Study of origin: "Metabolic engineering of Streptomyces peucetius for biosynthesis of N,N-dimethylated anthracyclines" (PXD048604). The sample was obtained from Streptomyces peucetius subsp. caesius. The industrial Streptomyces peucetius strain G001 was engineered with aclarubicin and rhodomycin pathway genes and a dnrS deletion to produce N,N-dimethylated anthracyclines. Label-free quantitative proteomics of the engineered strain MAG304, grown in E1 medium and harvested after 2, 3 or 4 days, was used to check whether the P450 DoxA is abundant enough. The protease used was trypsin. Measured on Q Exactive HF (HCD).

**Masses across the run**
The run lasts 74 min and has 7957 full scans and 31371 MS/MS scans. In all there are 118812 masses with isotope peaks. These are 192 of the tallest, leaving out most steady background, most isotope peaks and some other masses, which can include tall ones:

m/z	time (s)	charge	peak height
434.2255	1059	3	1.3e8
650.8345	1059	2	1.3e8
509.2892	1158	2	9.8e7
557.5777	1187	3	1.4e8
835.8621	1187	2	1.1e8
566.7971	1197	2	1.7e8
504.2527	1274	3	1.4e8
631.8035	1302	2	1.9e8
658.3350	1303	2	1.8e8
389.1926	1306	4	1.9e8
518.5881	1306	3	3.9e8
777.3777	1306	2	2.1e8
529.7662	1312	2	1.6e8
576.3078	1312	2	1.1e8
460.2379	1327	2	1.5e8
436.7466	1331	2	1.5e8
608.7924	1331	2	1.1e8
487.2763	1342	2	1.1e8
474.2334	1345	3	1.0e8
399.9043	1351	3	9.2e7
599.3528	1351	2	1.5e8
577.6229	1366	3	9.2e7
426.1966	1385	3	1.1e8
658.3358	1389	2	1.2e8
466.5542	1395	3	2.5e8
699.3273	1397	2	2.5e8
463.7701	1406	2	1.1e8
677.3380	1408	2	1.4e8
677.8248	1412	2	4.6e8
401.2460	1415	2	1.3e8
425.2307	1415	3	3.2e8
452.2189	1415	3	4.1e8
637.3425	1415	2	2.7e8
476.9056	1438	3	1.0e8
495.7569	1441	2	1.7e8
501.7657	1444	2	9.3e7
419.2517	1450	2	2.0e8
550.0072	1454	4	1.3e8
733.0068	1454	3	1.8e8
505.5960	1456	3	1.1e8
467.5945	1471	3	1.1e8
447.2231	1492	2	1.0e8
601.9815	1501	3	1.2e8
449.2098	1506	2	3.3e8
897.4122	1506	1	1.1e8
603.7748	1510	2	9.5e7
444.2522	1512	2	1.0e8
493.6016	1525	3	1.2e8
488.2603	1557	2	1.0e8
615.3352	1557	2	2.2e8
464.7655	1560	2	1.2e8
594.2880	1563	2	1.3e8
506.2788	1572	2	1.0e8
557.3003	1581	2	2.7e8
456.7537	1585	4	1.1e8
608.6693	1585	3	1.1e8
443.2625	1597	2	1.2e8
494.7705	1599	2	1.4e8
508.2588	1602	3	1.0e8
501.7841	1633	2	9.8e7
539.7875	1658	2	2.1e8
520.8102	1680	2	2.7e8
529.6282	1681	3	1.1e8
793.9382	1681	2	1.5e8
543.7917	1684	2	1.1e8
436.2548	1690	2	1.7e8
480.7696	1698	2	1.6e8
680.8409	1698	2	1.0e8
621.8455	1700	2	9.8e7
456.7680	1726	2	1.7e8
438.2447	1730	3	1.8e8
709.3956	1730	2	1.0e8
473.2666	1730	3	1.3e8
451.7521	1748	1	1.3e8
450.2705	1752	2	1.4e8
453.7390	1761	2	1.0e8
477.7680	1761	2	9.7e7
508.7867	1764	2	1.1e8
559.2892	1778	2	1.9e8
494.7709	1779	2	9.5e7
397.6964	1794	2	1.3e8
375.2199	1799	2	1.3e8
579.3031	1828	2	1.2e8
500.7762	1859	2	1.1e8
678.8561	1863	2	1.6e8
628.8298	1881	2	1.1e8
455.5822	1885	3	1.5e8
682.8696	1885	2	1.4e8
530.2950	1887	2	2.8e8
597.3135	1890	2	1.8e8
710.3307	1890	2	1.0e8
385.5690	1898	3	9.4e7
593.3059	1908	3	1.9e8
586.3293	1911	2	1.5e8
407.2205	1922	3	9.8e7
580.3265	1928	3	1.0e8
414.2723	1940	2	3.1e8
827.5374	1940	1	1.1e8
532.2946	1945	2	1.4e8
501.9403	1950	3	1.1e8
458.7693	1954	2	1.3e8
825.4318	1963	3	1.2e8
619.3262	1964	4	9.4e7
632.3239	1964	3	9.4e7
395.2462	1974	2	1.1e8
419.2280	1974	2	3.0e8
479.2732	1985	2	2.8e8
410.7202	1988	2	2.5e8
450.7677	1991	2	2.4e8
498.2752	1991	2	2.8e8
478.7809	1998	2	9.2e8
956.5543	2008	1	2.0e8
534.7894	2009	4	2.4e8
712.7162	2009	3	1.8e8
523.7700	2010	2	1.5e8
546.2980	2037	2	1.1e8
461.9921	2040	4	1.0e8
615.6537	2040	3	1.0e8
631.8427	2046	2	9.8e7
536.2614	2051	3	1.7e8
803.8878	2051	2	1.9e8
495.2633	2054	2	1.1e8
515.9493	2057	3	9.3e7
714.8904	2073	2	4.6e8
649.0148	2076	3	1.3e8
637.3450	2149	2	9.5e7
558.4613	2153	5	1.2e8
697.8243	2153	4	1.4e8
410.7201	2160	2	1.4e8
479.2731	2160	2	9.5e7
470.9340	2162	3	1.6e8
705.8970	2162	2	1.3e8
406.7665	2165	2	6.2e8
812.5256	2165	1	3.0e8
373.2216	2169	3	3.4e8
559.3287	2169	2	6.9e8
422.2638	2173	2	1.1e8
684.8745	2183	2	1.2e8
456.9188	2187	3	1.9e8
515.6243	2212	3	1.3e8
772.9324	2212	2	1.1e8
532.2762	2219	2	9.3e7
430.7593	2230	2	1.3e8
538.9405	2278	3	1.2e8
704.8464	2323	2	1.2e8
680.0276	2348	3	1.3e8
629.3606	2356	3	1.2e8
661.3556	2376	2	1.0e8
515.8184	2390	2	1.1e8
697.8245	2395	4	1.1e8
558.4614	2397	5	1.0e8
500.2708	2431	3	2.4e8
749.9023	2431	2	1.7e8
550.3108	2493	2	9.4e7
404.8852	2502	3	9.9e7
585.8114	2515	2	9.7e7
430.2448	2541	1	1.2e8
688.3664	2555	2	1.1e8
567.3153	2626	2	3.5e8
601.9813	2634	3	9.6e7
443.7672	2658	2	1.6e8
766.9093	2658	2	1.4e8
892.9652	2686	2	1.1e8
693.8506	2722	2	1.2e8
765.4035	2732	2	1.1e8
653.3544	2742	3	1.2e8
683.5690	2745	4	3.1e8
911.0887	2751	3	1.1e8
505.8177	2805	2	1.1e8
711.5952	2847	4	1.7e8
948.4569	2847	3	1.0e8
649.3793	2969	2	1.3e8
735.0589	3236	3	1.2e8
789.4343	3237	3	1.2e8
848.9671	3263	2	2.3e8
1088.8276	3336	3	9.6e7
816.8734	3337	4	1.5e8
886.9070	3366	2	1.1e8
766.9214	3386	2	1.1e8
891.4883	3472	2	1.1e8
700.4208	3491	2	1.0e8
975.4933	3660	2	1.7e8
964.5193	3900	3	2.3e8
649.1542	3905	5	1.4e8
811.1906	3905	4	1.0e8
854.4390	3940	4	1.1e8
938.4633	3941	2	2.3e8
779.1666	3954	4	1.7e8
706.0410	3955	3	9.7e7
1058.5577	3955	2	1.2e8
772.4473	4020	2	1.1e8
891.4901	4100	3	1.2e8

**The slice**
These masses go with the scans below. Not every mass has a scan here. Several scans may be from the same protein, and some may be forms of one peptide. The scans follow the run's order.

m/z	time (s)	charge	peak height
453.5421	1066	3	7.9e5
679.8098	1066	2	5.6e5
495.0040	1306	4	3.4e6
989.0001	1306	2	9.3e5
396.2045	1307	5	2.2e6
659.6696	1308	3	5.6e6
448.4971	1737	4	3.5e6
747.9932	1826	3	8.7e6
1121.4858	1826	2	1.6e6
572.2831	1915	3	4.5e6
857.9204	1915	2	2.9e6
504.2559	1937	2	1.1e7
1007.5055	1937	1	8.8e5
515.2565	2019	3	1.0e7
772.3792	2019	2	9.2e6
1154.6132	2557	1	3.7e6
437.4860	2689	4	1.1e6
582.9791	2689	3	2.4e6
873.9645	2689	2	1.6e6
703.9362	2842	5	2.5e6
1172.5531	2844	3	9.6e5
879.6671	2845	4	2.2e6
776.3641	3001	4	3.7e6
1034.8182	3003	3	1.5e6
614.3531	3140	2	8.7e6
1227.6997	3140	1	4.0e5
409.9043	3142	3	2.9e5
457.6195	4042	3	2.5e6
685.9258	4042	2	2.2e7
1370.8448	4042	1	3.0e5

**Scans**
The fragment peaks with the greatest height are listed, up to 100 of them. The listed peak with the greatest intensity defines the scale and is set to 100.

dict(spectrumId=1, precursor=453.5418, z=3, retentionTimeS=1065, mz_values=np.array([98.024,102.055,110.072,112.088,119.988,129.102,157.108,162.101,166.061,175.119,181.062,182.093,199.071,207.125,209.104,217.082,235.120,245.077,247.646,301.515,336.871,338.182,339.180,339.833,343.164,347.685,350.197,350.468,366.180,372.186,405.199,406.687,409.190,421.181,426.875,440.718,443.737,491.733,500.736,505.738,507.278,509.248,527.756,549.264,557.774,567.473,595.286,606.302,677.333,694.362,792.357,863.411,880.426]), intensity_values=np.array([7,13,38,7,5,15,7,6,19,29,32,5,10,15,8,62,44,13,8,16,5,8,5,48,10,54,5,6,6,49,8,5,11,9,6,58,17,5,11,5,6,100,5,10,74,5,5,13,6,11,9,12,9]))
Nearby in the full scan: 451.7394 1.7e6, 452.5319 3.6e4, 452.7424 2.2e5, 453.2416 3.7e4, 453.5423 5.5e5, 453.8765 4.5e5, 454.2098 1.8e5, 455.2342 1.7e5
Assignment: DEPHADAERYR
Reliability: almost certain
From: Pup--protein ligase (pafA, A0ABY6I4L8)
Peak annotations: y1 at 175.12, y2 at 338.18, y3++ at 247.65, y5 at 694.36, y5++ at 347.69, y6++ at 405.20, y7 at 880.43, y7++ at 440.72, y8++ at 509.25, y8+++ at 339.83, y9++ at 557.77, y9+++ at 372.19, b2 at 245.08, y1-H2O at 157.11, y4-NH3 at 606.30, y5-NH3 at 677.33, y6-NH3 at 792.36, y8-NH3++ at 500.74, y9-NH3++ at 549.26, a2 at 217.08, int. PH-CO at 207.13, int. HA at 209.10, int. PH at 235.12, int. PHAD at 421.18, Imm-E at 102.06, Imm-H at 110.07, Imm-R-NH3 at 112.09

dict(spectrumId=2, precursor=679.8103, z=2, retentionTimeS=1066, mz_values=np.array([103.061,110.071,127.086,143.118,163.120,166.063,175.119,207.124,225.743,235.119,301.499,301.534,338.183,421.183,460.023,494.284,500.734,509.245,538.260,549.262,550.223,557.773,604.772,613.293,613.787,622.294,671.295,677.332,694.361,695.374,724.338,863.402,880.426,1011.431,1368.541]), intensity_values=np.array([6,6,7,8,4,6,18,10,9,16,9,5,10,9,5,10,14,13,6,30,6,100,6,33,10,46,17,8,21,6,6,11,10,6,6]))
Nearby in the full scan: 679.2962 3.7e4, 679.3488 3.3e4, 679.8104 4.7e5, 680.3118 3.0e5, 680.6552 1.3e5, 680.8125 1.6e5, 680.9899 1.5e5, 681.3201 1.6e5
Same neutral mass as scan 1, in a different charge state and at about the same time. The peaks in common include that scan's y1, y2, y5, y7, y8++ and y9++.
Assignment: DEPHADAERYR
Reliability: almost certain
From: Pup--protein ligase (pafA, A0ABY6I4L8)
Peak annotations: y1 at 175.12, y2 at 338.18, y3 at 494.28, y5 at 694.36, y7 at 880.43, y8++ at 509.25, y9++ at 557.77, y10++ at 622.29, b5 at 550.22, y5-NH3 at 677.33, y7-NH3 at 863.40, y8-NH3++ at 500.73, y9-NH3++ at 549.26, y10-H2O++ at 613.29, y10-NH3++ at 613.79, prec-NH3++ at 671.30, int. PH-CO at 207.12, int. PH at 235.12, int. PHAD at 421.18, Imm-H at 110.07

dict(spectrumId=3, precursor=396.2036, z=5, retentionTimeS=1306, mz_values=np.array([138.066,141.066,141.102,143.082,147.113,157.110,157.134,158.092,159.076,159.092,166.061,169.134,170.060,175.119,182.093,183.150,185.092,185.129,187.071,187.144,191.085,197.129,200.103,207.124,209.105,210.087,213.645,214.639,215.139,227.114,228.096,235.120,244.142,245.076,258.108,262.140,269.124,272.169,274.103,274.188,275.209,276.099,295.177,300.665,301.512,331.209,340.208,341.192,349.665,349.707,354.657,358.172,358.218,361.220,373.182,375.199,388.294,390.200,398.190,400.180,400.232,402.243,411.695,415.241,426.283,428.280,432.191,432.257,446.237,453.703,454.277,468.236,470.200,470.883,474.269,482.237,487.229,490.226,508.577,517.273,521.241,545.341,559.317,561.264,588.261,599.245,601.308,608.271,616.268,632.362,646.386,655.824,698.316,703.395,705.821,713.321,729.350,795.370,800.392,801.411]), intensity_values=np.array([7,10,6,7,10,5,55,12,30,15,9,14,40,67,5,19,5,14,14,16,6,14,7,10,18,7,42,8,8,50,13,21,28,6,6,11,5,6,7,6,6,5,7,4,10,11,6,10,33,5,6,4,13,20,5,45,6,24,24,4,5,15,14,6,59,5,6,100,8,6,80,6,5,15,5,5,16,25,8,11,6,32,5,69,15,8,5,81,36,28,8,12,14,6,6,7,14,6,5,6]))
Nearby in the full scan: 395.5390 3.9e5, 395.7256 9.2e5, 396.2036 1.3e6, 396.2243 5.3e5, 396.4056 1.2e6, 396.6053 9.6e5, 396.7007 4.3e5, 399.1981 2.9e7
Assignment: SRPIINTRDEPHADAER
Reliability: almost certain
From: Pup--protein ligase (pafA, A0ABY6I4L8)
Peak annotations: y1 at 175.12, y3 at 375.20, y4 at 490.23, y5 at 561.26, y6 at 698.32, y6++ at 349.67, y7 at 795.37, y7++ at 398.19, y12++ at 705.82, y12+++ at 470.88, y13+++ at 508.58, b2 at 244.14, b3 at 341.19, b4 at 454.28, y1-H2O at 157.11, y1-NH3 at 158.09, y3-NH3 at 358.17, y8-H2O++ at 453.70, b2-NH3 at 227.11, a4 at 426.28, int. ADA at 258.11, int. TRD at 373.18, int. NTRD at 487.23

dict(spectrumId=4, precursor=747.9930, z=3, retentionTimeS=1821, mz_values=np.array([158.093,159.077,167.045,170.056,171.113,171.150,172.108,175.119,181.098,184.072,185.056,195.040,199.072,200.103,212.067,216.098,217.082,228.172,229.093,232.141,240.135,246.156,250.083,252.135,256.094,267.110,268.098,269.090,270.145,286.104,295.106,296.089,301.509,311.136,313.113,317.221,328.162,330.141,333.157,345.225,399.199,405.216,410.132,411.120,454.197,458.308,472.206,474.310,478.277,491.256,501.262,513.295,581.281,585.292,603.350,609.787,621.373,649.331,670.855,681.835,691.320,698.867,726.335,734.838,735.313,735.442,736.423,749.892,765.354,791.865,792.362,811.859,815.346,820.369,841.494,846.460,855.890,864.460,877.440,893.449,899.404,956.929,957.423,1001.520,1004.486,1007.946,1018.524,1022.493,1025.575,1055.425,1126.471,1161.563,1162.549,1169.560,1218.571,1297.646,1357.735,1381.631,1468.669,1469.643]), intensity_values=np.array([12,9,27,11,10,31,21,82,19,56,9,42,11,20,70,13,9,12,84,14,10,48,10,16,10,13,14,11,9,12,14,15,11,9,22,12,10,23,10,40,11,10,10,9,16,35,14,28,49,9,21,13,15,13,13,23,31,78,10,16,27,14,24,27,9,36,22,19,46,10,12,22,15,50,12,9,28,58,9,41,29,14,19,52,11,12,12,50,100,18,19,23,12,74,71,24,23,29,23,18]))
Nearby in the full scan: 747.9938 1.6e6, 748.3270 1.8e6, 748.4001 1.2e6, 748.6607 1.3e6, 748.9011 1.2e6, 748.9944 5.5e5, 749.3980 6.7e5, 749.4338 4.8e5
Assignment: NNTDSAGNSYGC(+57.02)HENYLVAR
Reliability: almost certain
From: Pup--protein ligase (pafA, A0ABY6I4L8)
Peak annotations: y1 at 175.12, y2 at 246.16, y3 at 345.23, y4 at 458.31, y5 at 621.37, y7 at 864.46, y8 at 1001.52, y8++ at 501.26, y9 at 1161.56, y9++ at 581.28, y10 at 1218.57, y10++ at 609.79, y11 at 1381.63, y11++ at 691.32, y12 at 1468.67, y12++ at 734.84, y13++ at 791.87, y14++ at 820.37, y15++ at 855.89, y16++ at 899.40, y17++ at 956.93, b2 at 229.09, b3 at 330.14, y1-NH3 at 158.09, y14-NH3++ at 811.86, b2-NH3 at 212.07, b3-NH3 at 313.11, int. SA at 159.08, int. VA at 171.11, int. TD-H2O at 199.07, int. NT at 216.10, int. TD at 217.08, int. HE at 267.11, y13++ isotope at 792.36, y17++ isotope at 957.42

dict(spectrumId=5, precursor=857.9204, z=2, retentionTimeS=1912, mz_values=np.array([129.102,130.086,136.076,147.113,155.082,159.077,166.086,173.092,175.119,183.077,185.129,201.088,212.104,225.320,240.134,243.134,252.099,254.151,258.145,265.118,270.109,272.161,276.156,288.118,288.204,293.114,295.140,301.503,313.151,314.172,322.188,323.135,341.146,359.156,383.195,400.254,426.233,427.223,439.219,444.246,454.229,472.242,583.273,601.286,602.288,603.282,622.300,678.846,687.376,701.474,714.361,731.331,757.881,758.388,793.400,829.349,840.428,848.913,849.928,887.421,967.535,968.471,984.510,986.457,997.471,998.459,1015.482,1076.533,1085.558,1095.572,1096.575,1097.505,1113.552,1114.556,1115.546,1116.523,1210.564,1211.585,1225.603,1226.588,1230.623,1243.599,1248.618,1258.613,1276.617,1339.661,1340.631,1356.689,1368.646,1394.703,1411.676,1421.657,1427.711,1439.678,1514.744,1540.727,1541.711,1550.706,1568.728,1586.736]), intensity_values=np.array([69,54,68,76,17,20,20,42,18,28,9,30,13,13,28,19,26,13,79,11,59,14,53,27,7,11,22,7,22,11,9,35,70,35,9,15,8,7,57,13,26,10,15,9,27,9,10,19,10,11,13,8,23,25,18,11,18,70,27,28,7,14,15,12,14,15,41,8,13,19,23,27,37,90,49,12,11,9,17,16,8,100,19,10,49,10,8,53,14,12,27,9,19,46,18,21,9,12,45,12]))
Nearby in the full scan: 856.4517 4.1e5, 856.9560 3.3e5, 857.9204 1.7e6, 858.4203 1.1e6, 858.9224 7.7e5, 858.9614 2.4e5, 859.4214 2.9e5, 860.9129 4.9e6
Assignment: EASALEVQREYYEK
Reliability: almost certain
From: Pup--protein ligase (pafA, A0ABY6I4L8)
Peak annotations: y1 at 147.11, y2 at 276.16, y3 at 439.22, y4 at 602.29, y5 at 731.33, y6 at 887.42, y7 at 1015.48, y8 at 1114.56, y9 at 1243.60, y9++ at 622.30, y10 at 1356.69, y10++ at 678.85, y11 at 1427.71, y11++ at 714.36, y12 at 1514.74, y12++ at 757.88, y13++ at 793.40, b2 at 201.09, b3 at 288.12, b4 at 359.16, b5 at 472.24, b6 at 601.29, b9 at 984.51, b10 at 1113.55, b11 at 1276.62, b12 at 1439.68, b13 at 1568.73, y1-H2O at 129.10, y1-NH3 at 130.09, y2-H2O at 258.15, y7-H2O at 997.47, y7-NH3 at 998.46, y9-H2O at 1225.60, y9-NH3 at 1226.59, y10-NH3 at 1339.66, b2-H2O at 183.08, b3-H2O at 270.11, b4-H2O at 341.15, b5-H2O at 454.23, b6-H2O at 583.27, b11-H2O at 1258.61, b12-H2O at 1421.66, b13-H2O at 1550.71, a2 at 173.09, a5 at 444.25, a10 at 1085.56, a11 at 1248.62, a13 at 1540.73, prec-H2O++ at 848.91, int. AS at 159.08, int. AL at 185.13, int. LE at 243.13, int. SAL-H2O at 254.15, int. EY-CO at 265.12, int. SAL at 272.16, int. EY at 293.11, int. ALE at 314.17, Imm-Y at 136.08, y12++ isotope at 758.39

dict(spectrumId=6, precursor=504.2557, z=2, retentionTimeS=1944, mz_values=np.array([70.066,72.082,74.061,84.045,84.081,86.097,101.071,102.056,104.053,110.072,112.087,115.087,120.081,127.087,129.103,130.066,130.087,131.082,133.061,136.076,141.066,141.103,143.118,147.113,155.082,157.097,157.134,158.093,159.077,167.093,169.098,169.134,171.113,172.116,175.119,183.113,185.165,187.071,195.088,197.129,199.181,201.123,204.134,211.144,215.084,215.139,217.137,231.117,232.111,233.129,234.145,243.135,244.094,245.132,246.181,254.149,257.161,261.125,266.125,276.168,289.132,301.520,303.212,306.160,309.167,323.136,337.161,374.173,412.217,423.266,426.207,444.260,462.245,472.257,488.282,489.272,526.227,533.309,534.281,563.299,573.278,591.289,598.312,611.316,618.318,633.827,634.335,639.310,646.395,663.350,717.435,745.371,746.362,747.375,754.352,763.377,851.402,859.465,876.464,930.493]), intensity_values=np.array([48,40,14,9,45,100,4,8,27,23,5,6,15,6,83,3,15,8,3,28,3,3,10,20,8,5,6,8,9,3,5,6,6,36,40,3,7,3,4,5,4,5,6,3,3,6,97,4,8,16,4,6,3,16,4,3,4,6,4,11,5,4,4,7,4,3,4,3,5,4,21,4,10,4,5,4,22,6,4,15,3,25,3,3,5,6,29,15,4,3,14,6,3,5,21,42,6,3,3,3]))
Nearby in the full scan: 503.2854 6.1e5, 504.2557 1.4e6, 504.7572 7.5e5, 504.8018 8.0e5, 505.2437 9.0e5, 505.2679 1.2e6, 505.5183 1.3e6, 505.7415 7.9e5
Assignment: MIEAGTVMR
Reliability: almost certain
From: Pup--protein ligase (pafA, A0ABY6I4L8)
Peak annotations: y1 at 175.12, y2 at 306.16, y5 at 563.30, y6 at 634.34, y7 at 763.38, y8 at 876.46, b2 at 245.13, b3 at 374.17, y1-NH3 at 158.09, y2-NH3 at 289.13, y7-H2O at 745.37, a2 at 217.14, Imm-V at 72.08, Imm-T at 74.06, Imm-E-H2O at 84.05, Imm-L/I at 86.10, Imm-E at 102.06, Imm-M at 104.05, Imm-R-NH3 at 112.09

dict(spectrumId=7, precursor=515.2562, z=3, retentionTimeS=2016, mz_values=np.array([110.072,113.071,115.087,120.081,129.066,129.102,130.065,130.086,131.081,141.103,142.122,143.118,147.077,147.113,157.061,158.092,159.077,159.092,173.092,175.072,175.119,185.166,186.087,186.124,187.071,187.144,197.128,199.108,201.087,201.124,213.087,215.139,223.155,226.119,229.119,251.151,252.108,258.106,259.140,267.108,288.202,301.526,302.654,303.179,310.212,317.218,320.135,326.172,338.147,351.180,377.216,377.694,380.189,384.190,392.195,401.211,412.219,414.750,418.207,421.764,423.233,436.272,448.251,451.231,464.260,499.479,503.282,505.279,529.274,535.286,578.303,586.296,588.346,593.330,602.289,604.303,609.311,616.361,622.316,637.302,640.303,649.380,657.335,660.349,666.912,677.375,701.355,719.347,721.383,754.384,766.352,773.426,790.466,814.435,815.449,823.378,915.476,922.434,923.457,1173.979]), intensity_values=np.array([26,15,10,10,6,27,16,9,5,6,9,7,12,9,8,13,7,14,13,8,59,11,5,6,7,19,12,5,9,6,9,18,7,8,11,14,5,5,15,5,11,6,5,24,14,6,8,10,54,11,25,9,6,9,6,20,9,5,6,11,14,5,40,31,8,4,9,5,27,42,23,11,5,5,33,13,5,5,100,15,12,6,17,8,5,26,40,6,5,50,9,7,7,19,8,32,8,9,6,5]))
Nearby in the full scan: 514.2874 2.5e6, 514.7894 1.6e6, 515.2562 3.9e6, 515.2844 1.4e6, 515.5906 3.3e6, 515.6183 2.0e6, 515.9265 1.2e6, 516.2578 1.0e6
Assignment: AEHIWEGVSSATTR
Reliability: almost certain
From: Pup--protein ligase (pafA, A0ABY6I4L8)
Peak annotations: y1 at 175.12, y3 at 377.22, y4 at 448.25, y5 at 535.29, y6 at 622.32, y7 at 721.38, b2 at 201.09, b3 at 338.15, b4 at 451.23, b4++ at 226.12, b6 at 766.35, b7 at 823.38, b8 at 922.43, y1-NH3 at 158.09, y2-NH3 at 259.14, y6-H2O at 604.30, y6-H2O++ at 302.65, b3-H2O at 320.14, a2 at 173.09, a4 at 423.23, Imm-H at 110.07, Imm-W at 159.09
Probable co-eluting peptide: LTIVSPDAGR, 2+, precursor 514.79. Ions: b2 at 215.14, y3 at 303.18, y4 at 418.21, y6 at 602.29, y7 at 701.36

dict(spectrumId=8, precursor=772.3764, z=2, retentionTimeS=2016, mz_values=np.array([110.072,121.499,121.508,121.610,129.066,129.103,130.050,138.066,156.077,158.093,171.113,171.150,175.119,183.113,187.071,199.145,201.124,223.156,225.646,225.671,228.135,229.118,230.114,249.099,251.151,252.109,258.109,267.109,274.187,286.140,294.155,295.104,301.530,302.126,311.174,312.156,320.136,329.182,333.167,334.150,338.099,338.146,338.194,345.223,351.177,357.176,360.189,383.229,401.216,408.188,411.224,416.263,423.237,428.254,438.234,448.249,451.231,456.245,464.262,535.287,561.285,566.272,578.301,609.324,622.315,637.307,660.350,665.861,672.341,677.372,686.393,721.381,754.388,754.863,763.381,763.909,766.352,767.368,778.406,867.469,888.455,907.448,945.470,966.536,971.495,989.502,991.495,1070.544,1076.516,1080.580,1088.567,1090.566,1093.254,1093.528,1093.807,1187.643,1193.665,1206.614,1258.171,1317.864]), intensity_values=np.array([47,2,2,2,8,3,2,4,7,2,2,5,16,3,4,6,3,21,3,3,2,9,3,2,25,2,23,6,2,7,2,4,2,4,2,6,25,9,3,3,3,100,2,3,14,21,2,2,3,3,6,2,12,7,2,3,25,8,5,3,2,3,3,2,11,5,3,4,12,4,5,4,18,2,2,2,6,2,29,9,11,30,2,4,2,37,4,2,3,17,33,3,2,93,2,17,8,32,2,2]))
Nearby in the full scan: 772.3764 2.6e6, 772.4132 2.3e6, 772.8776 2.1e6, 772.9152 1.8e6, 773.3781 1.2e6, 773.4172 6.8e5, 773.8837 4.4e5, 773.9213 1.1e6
Same neutral mass as scan 7, at another charge and at about the same time. The peaks in common include scan 7's b3, b4, b6, y1, y4, y5, y6 and y7.
Assignment: AEHIWEGVSSATTR
Reliability: highly likely
From: Pup--protein ligase (pafA, A0ABY6I4L8)
Peak annotations: y1 at 175.12, y4 at 448.25, y5 at 535.29, y6 at 622.32, y7 at 721.38, y8 at 778.41, y9 at 907.45, y10 at 1093.53, y11 at 1206.61, y12++ at 672.34, b3 at 338.15, b4 at 451.23, b5 at 637.31, b6 at 766.35, y1-NH3 at 158.09, y3-NH3 at 360.19, b3-H2O at 320.14, a4 at 423.24, prec-H2O++ at 763.38, int. EG at 187.07, int. HI-CO at 223.16, int. EH-H2O at 249.10, int. HI at 251.15, int. EH at 267.11, int. EGV at 286.14, int. EHIW at 566.27, Imm-H at 110.07

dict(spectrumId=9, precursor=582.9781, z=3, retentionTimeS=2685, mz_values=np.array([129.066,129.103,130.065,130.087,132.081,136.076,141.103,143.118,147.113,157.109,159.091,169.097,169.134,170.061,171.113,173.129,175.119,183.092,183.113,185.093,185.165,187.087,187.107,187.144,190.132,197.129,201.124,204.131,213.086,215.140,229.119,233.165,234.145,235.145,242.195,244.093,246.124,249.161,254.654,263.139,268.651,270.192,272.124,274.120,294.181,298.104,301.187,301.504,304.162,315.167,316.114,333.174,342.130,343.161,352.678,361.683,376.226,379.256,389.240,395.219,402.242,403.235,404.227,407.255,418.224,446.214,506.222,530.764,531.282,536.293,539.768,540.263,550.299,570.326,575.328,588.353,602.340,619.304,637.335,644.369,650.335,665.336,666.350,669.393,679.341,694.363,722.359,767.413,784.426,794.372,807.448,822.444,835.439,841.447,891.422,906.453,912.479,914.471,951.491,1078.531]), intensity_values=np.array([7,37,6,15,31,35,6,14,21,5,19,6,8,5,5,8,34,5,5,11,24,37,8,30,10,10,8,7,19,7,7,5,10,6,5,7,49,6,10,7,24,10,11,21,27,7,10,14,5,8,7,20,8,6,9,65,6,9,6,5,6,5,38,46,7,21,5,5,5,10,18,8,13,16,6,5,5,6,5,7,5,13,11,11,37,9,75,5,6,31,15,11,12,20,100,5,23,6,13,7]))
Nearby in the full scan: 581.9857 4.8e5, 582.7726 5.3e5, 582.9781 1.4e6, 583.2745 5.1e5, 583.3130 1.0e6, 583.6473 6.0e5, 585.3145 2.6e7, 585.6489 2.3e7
Assignment: RLHEEGIAGDVYLFK
Reliability: almost certain
From: Pup--protein ligase (pafA, A0ABY6I4L8)
Peak annotations: y1 at 147.11, y2 at 294.18, y4 at 570.33, y5 at 669.39, y6 at 784.43, y7 at 841.45, y8 at 912.48, b2 at 270.19, b3 at 407.26, b3++ at 204.13, b4 at 536.29, b4++ at 268.65, b5 at 665.34, b5++ at 333.17, b6 at 722.36, b6++ at 361.68, b7 at 835.44, b7++ at 418.22, b10 at 1078.53, b10++ at 539.77, y1-H2O at 129.10, y1-NH3 at 130.09, b3-H2O at 389.24, b6-H2O++ at 352.68, b10-H2O++ at 530.76, a2 at 242.20, a3 at 379.26, a6 at 694.36, a7 at 807.45, int. AGD at 244.09, int. GDV at 272.12, int. EEG-H2O at 298.10, int. EEG at 316.11, int. AGDV at 343.16, int. VYL at 376.23, Imm-Y at 136.08

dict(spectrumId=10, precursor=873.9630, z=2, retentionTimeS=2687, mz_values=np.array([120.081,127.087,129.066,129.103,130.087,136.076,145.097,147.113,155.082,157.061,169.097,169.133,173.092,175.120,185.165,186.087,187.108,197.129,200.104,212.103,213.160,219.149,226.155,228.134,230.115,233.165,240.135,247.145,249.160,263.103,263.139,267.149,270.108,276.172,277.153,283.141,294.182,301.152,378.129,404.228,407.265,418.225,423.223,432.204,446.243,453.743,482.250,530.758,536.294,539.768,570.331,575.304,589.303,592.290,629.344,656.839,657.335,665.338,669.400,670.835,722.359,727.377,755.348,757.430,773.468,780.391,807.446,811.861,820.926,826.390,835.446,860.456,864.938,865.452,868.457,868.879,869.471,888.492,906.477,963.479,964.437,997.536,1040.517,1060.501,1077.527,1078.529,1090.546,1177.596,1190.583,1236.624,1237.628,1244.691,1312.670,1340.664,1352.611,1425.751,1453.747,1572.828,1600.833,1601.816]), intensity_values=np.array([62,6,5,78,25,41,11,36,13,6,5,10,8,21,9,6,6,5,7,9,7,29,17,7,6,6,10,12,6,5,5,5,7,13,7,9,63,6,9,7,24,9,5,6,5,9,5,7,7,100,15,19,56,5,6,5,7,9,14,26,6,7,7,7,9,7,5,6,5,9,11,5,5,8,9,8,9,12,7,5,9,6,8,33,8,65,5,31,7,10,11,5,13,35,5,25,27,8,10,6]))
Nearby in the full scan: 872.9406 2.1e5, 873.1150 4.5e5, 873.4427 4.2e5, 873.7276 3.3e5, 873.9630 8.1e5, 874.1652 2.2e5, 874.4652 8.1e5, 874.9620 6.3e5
Same neutral mass as scan 9, in a different charge state and at about the same time. The peaks in common include that scan's b7, b7++, b10, b10++, y1, y2, y4 and y5.
Assignment: RLHEEGIAGDVYLFK
Reliability: highly likely
From: Pup--protein ligase (pafA, A0ABY6I4L8)
Peak annotations: y1 at 147.11, y2 at 294.18, y3 at 407.27, y4 at 570.33, y5 at 669.40, b4 at 536.29, b5 at 665.34, b6 at 722.36, b7 at 835.45, b7++ at 418.23, b8 at 906.48, b8++ at 453.74, b9++ at 482.25, b10 at 1078.53, b10++ at 539.77, b11 at 1177.60, b11++ at 589.30, b12 at 1340.66, b12++ at 670.84, b13 at 1453.75, b13++ at 727.38, y1-H2O at 129.10, y1-NH3 at 130.09, y2-H2O at 276.17, y2-NH3 at 277.15, b10-H2O++ at 530.76, a7 at 807.45, a12 at 1312.67, a13 at 1425.75, prec-NH3++ at 865.45, int. AG at 129.07, int. VY at 263.14, Imm-F at 120.08, Imm-Y at 136.08

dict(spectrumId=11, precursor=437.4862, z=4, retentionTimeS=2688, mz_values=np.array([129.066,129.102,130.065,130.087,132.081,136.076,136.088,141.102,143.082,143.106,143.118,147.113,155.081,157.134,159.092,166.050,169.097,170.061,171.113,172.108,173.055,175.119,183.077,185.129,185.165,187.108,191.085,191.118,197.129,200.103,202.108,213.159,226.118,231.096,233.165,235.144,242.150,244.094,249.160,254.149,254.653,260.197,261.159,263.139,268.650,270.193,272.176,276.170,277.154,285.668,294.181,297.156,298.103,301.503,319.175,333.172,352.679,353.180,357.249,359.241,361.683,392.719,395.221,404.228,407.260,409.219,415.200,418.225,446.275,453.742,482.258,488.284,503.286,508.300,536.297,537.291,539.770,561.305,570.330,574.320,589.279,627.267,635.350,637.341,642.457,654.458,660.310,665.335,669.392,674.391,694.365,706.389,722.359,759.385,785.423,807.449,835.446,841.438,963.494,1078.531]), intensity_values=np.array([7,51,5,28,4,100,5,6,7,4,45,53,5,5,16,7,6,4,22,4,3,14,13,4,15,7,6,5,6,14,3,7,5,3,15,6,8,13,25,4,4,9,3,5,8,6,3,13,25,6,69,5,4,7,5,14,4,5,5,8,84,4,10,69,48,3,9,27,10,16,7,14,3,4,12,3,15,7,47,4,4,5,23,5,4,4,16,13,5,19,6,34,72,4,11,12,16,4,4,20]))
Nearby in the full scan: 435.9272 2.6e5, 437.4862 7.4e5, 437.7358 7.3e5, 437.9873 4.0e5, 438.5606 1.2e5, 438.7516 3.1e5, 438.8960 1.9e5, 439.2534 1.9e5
The same neutral mass as scan 9, in a different charge state and at about the same time. The peaks in common include that scan's b7++, b10, b10++, y1, y2, y4, y5 and y7.
Assignment: RLHEEGIAGDVYLFK
Reliability: almost certain
From: Pup--protein ligase (pafA, A0ABY6I4L8)
Peak annotations: y1 at 147.11, y2 at 294.18, y3 at 407.26, y4 at 570.33, y4++ at 285.67, y5 at 669.39, y6++ at 392.72, y7 at 841.44, b2 at 270.19, b4 at 536.30, b4++ at 268.65, b5 at 665.34, b5++ at 333.17, b6 at 722.36, b6++ at 361.68, b7 at 835.45, b7++ at 418.23, b8++ at 453.74, b9 at 963.49, b9++ at 482.26, b10 at 1078.53, b10++ at 539.77, y1-H2O at 129.10, y1-NH3 at 130.09, y2-H2O at 276.17, y2-NH3 at 277.15, b6-H2O++ at 352.68, b7-H2O++ at 409.22, a4 at 508.30, a5 at 637.34, a6 at 694.37, a7 at 807.45, int. AG at 129.07, int. GI-CO at 143.12, int. IA-CO at 157.13, int. GI at 171.11, int. GD at 173.06, int. IA at 185.13, int. LF-CO at 233.17, int. VY-CO at 235.14, int. GIA at 242.15, int. AGD at 244.09, int. LF at 261.16, int. VY at 263.14, Imm-Y at 136.08

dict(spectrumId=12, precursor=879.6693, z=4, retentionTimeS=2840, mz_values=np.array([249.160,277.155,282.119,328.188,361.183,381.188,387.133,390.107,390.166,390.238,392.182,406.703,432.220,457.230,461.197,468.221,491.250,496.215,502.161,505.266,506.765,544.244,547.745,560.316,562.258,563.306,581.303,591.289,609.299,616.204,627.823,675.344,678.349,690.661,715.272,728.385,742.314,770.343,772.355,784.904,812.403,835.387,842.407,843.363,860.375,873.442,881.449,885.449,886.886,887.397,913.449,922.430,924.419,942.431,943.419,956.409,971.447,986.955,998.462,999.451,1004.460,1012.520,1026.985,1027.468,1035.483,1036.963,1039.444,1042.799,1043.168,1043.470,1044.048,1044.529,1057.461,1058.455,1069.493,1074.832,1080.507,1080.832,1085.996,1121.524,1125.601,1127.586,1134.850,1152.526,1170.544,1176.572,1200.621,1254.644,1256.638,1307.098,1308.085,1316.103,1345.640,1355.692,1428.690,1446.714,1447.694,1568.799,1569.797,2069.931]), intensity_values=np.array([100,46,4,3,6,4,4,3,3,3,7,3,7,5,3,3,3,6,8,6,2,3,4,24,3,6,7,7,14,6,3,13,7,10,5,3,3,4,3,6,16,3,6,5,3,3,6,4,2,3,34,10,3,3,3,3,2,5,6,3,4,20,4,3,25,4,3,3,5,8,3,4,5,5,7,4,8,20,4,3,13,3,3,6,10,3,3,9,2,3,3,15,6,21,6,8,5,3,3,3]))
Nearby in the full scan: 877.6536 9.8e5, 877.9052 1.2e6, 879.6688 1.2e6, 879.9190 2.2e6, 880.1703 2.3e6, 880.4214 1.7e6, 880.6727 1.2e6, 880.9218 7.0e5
Assignment: LYLDVGSHPEYATPEC(+57.02)DNVTELVTHDKAGER
Reliability: almost certain
From: Pup--protein ligase (pafA, A0ABY6I4L8)
Peak annotations: y3 at 361.18, y4 at 432.22, y5 at 560.32, y6 at 675.34, y7 at 812.40, y7++ at 406.70, y8 at 913.45, y8++ at 457.23, y9 at 1012.52, y9++ at 506.77, y10 at 1125.60, y10++ at 563.31, y11 at 1254.64, y11++ at 627.82, y12 at 1355.69, y12++ at 678.35, y14 at 1568.80, y14++ at 784.90, y15++ at 842.41, y16++ at 922.43, y17++ at 986.96, y18 at 2069.93, y18++ at 1035.48, y18+++ at 690.66, y19++ at 1086.00, y20++ at 1121.52, y23++ at 1316.10, y26+++ at 971.45, y27+++ at 1004.46, y28+++ at 1042.80, y29+++ at 1080.51, y30+++ at 1134.85, b2 at 277.16, b3 at 390.24, b4 at 505.27, b8 at 885.45, b12 at 1345.64, b13 at 1446.71, y18-NH3++ at 1026.99, y23-H2O++ at 1307.10, b13-H2O at 1428.69, a2 at 249.16, int. GSH at 282.12, int. LDV at 328.19, int. HDK at 381.19, int. PEC(+57.02) at 387.13, int. C(+57.02)DN at 390.11, int. PEY at 390.17, int. YLD at 392.18, int. YLDV at 491.25, int. PEC(+57.02)D at 502.16, int. PEC(+57.02)DN at 616.20, int. PEC(+57.02)DNV at 715.27, y29+++ isotope at 1080.83, y14 isotope at 1569.80

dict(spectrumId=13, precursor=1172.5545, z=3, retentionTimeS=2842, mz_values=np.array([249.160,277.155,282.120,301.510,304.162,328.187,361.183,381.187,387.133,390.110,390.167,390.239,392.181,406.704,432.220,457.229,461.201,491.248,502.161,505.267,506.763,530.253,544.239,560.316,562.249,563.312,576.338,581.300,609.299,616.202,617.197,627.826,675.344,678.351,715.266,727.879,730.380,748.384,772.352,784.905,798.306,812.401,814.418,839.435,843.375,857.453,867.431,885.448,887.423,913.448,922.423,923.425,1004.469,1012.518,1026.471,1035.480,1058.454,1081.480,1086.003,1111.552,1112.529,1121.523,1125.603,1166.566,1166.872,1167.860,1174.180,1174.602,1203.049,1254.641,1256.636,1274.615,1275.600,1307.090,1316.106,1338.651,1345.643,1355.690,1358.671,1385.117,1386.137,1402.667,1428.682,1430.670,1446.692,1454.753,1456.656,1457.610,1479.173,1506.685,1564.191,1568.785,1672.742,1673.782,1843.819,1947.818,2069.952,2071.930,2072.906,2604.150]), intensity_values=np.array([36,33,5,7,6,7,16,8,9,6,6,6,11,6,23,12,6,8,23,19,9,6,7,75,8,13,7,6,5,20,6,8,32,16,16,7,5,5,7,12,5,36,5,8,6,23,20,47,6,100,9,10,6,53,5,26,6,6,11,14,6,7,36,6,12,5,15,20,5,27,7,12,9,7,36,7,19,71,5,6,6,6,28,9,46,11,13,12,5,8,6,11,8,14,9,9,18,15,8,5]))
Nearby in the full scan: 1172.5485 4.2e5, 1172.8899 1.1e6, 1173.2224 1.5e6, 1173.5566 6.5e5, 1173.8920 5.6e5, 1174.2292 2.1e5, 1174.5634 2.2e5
The same neutral mass as scan 12, at another charge and at about the same time. The peaks in common include scan 12's y12, y12++, y14++, y18, y18++, y19++, y20++ and y23++.
Assignment: LYLDVGSHPEYATPEC(+57.02)DNVTELVTHDKAGER
Reliability: almost certain
From: Pup--protein ligase (pafA, A0ABY6I4L8)
Peak annotations: y2 at 304.16, y3 at 361.18, y4 at 432.22, y5 at 560.32, y6 at 675.34, y7 at 812.40, y7++ at 406.70, y8 at 913.45, y8++ at 457.23, y9 at 1012.52, y9++ at 506.76, y10 at 1125.60, y11 at 1254.64, y11++ at 627.83, y12 at 1355.69, y12++ at 678.35, y13 at 1454.75, y13++ at 727.88, y14++ at 784.91, y18 at 2069.95, y18++ at 1035.48, y19++ at 1086.00, y20++ at 1121.52, y21++ at 1203.05, y23++ at 1316.11, y26++ at 1456.66, b2 at 277.16, b3 at 390.24, b4 at 505.27, b7 at 748.38, b8 at 885.45, b10 at 1111.55, b11 at 1274.62, b12 at 1345.64, b13 at 1446.69, y12-NH3 at 1338.65, y18-H2O++ at 1026.47, y20-H2O++ at 1112.53, y23-H2O++ at 1307.09, b7-H2O at 730.38, b8-H2O at 867.43, b13-H2O at 1428.68, a2 at 249.16, a8 at 857.45, prec-NH3+++ at 1166.87, int. GSH at 282.12, int. LDV at 328.19, int. HDK at 381.19, int. PEC(+57.02) at 387.13, int. C(+57.02)DN at 390.11, int. PEY at 390.17, int. YLD at 392.18, int. PEYA at 461.20, int. YLDV at 491.25, int. PEC(+57.02)D at 502.16, int. PEYAT at 562.25, int. PEC(+57.02)DN at 616.20

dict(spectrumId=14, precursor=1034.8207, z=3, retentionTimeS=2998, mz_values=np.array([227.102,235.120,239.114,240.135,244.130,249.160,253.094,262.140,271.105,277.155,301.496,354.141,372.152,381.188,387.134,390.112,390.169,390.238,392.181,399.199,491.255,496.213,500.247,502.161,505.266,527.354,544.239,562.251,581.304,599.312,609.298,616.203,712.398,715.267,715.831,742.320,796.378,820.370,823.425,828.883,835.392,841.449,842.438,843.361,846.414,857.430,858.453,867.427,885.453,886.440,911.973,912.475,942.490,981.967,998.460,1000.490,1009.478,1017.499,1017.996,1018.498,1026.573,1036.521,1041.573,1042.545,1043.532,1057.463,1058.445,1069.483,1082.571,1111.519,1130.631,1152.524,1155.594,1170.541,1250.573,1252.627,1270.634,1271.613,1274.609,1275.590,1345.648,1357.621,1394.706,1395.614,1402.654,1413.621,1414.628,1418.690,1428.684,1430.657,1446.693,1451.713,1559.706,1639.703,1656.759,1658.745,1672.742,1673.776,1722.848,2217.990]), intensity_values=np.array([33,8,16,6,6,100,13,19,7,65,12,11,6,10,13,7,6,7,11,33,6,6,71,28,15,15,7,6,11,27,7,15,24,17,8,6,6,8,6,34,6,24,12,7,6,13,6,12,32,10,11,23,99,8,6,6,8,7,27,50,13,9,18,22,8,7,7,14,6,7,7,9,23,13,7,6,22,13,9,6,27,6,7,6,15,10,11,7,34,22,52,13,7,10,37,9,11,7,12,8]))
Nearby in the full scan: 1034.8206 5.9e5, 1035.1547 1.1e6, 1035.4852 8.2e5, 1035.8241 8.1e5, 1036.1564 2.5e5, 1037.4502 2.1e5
Relative to scan 13, this peptide measures about 413.20 Da lighter. The peaks in common include that scan's b2, b3, b4, b8, b11, b12 and b13. Moved by the same mass: scan 13's y6 to 262.14 (y2 here), y7 to 399.20 (y3 here), y8 to 500.25 (y4 here), y9 to 599.31 (y5 here), y10 to 712.40 (y6 here).
Assignment: LYLDVGSHPEYATPEC(+57.02)DNVTELVTHDK
Reliability: almost certain
From: Pup--protein ligase (pafA, A0ABY6I4L8)
Peak annotations: y2 at 262.14, y3 at 399.20, y4 at 500.25, y5 at 599.31, y6 at 712.40, y7 at 841.45, y8 at 942.49, y9 at 1041.57, y10 at 1155.59, y11 at 1270.63, y12 at 1430.66, y12++ at 715.83, y13 at 1559.71, y14 at 1656.76, y14++ at 828.88, y19 at 2217.99, b2 at 277.16, b3 at 390.24, b4 at 505.27, b8 at 885.45, b11 at 1274.61, b12 at 1345.65, b13 at 1446.69, y2-H2O at 244.13, y3-H2O at 381.19, y5-H2O at 581.30, y7-H2O at 823.43, y11-H2O at 1252.63, y14-NH3++ at 820.37, b8-H2O at 867.43, b13-H2O at 1428.68, a2 at 249.16, a13 at 1418.69, int. PE at 227.10, int. HP at 235.12, int. TH at 239.11, int. HD at 253.09, int. THD at 354.14, int. PEC(+57.02) at 387.13, int. PEY at 390.17, int. YLD at 392.18, int. PEC(+57.02)D at 502.16, int. PEYAT at 562.25, int. PEC(+57.02)DN at 616.20

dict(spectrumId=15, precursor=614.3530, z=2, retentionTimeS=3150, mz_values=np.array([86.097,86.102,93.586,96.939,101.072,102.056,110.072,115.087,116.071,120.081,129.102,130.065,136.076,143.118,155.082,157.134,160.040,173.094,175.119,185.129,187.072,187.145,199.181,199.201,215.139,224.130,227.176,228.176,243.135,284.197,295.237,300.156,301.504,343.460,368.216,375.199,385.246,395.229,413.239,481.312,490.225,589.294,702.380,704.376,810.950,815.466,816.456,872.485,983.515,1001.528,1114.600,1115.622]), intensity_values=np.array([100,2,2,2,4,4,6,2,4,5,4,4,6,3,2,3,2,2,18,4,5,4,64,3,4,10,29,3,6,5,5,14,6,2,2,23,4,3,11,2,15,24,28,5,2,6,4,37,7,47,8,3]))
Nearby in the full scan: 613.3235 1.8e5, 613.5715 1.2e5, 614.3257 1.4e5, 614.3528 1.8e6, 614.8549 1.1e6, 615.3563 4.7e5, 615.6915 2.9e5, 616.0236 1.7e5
Assignment: ILEGLLVDAER
Reliability: almost certain
From: Pup--protein ligase (pafA, A0ABY6I4L8)
Peak annotations: y1 at 175.12, y3 at 375.20, y4 at 490.23, y5 at 589.29, y6 at 702.38, y7 at 815.47, y8 at 872.49, y9 at 1001.53, b2 at 227.18, b4 at 413.24, y9-H2O at 983.52, b4-H2O at 395.23, a2 at 199.18, a4 at 385.25, int. EG at 187.07, int. LE-CO at 215.14, int. LE at 243.14, int. GLL at 284.20, int. LEG at 300.16, Imm-L/I at 86.10, Imm-E at 102.06

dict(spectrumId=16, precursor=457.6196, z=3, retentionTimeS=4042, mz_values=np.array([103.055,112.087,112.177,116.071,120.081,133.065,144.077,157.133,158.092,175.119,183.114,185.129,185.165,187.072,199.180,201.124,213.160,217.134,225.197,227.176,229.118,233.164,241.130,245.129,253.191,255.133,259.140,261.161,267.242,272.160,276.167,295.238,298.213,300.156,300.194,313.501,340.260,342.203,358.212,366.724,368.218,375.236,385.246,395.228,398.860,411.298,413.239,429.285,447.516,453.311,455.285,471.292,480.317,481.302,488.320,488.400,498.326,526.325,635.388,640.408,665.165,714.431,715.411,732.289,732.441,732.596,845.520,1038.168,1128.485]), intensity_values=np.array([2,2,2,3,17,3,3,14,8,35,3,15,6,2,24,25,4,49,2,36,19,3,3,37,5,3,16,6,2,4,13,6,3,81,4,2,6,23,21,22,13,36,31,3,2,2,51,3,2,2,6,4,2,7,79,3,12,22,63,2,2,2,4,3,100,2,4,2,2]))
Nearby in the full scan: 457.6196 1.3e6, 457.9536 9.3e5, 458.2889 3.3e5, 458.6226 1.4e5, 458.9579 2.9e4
Assignment: LADILIPFLVTR
Reliability: almost certain
From: Pup--protein ligase (pafA, A0ABY6I4L8)
Peak annotations: y1 at 175.12, y2 at 276.17, y3 at 375.24, y4 at 488.32, y5 at 635.39, y6 at 732.44, y6++ at 366.72, y7 at 845.52, b2 at 185.13, b3 at 300.16, b4 at 413.24, b5 at 526.33, y1-NH3 at 158.09, y2-NH3 at 259.14, y3-NH3 at 358.21, y4-NH3 at 471.29, y6-H2O at 714.43, y6-NH3 at 715.41, b4-H2O at 395.23, a2 at 157.13, a3 at 272.16, a4 at 385.25, a5 at 498.33, int. VT-H2O at 183.11, int. LV-CO at 185.17, int. AD at 187.07, int. IL-CO at 199.18, int. VT at 201.12, int. LV at 213.16, int. PF-CO at 217.13, int. IL at 227.18, int. DI at 229.12, int. FL-CO at 233.16, int. PF at 245.13, int. FL at 261.16, int. ILI at 340.26, int. DIL at 342.20, int. DILI at 455.29, Imm-R-NH3 at 112.09, Imm-F at 120.08

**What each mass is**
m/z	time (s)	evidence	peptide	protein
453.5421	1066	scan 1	DEPHADAERYR	pafA
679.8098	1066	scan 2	DEPHADAERYR	pafA
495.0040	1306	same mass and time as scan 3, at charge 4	SRPIINTRDEPHADAER	pafA
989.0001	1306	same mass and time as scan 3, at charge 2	SRPIINTRDEPHADAER	pafA
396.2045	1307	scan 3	SRPIINTRDEPHADAER	pafA
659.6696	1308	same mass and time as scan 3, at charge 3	SRPIINTRDEPHADAER	pafA
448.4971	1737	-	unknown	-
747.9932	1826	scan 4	NNTDSAGNSYGC(+57.02)HENYLVAR	pafA
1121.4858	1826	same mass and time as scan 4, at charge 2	NNTDSAGNSYGC(+57.02)HENYLVAR	pafA
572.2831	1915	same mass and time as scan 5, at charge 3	EASALEVQREYYEK	pafA
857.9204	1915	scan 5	EASALEVQREYYEK	pafA
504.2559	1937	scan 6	MIEAGTVMR	pafA
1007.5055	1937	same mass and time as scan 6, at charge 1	MIEAGTVMR	pafA
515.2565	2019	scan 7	AEHIWEGVSSATTR	pafA
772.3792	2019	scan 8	AEHIWEGVSSATTR	pafA
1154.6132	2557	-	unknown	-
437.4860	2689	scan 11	RLHEEGIAGDVYLFK	pafA
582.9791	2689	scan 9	RLHEEGIAGDVYLFK	pafA
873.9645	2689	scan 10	RLHEEGIAGDVYLFK	pafA
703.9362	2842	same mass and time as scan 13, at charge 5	LYLDVGSHPEYATPEC(+57.02)DNVTELVTHDKAGER	pafA
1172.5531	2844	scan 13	LYLDVGSHPEYATPEC(+57.02)DNVTELVTHDKAGER	pafA
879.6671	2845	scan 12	LYLDVGSHPEYATPEC(+57.02)DNVTELVTHDKAGER	pafA
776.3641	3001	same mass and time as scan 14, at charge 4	LYLDVGSHPEYATPEC(+57.02)DNVTELVTHDK	pafA
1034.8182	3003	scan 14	LYLDVGSHPEYATPEC(+57.02)DNVTELVTHDK	pafA
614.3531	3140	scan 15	ILEGLLVDAER	pafA
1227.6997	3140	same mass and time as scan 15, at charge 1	ILEGLLVDAER	pafA
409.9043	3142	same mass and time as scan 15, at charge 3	ILEGLLVDAER	pafA
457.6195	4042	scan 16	LADILIPFLVTR	pafA
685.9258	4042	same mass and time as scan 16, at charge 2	LADILIPFLVTR	pafA
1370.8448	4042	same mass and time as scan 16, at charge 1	LADILIPFLVTR	pafA

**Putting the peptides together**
- Scans 1, 2, 3, 4, 5, 6, 7, 8, 9, 10, 11, 12, 13, 14, 15 and 16: 11 peptides of Pup--protein ligase (pafA, A0ABY6I4L8). These scans cover residues 54-130, 137-148, 172-204, 233-241 and 272-285 of its 453 residues.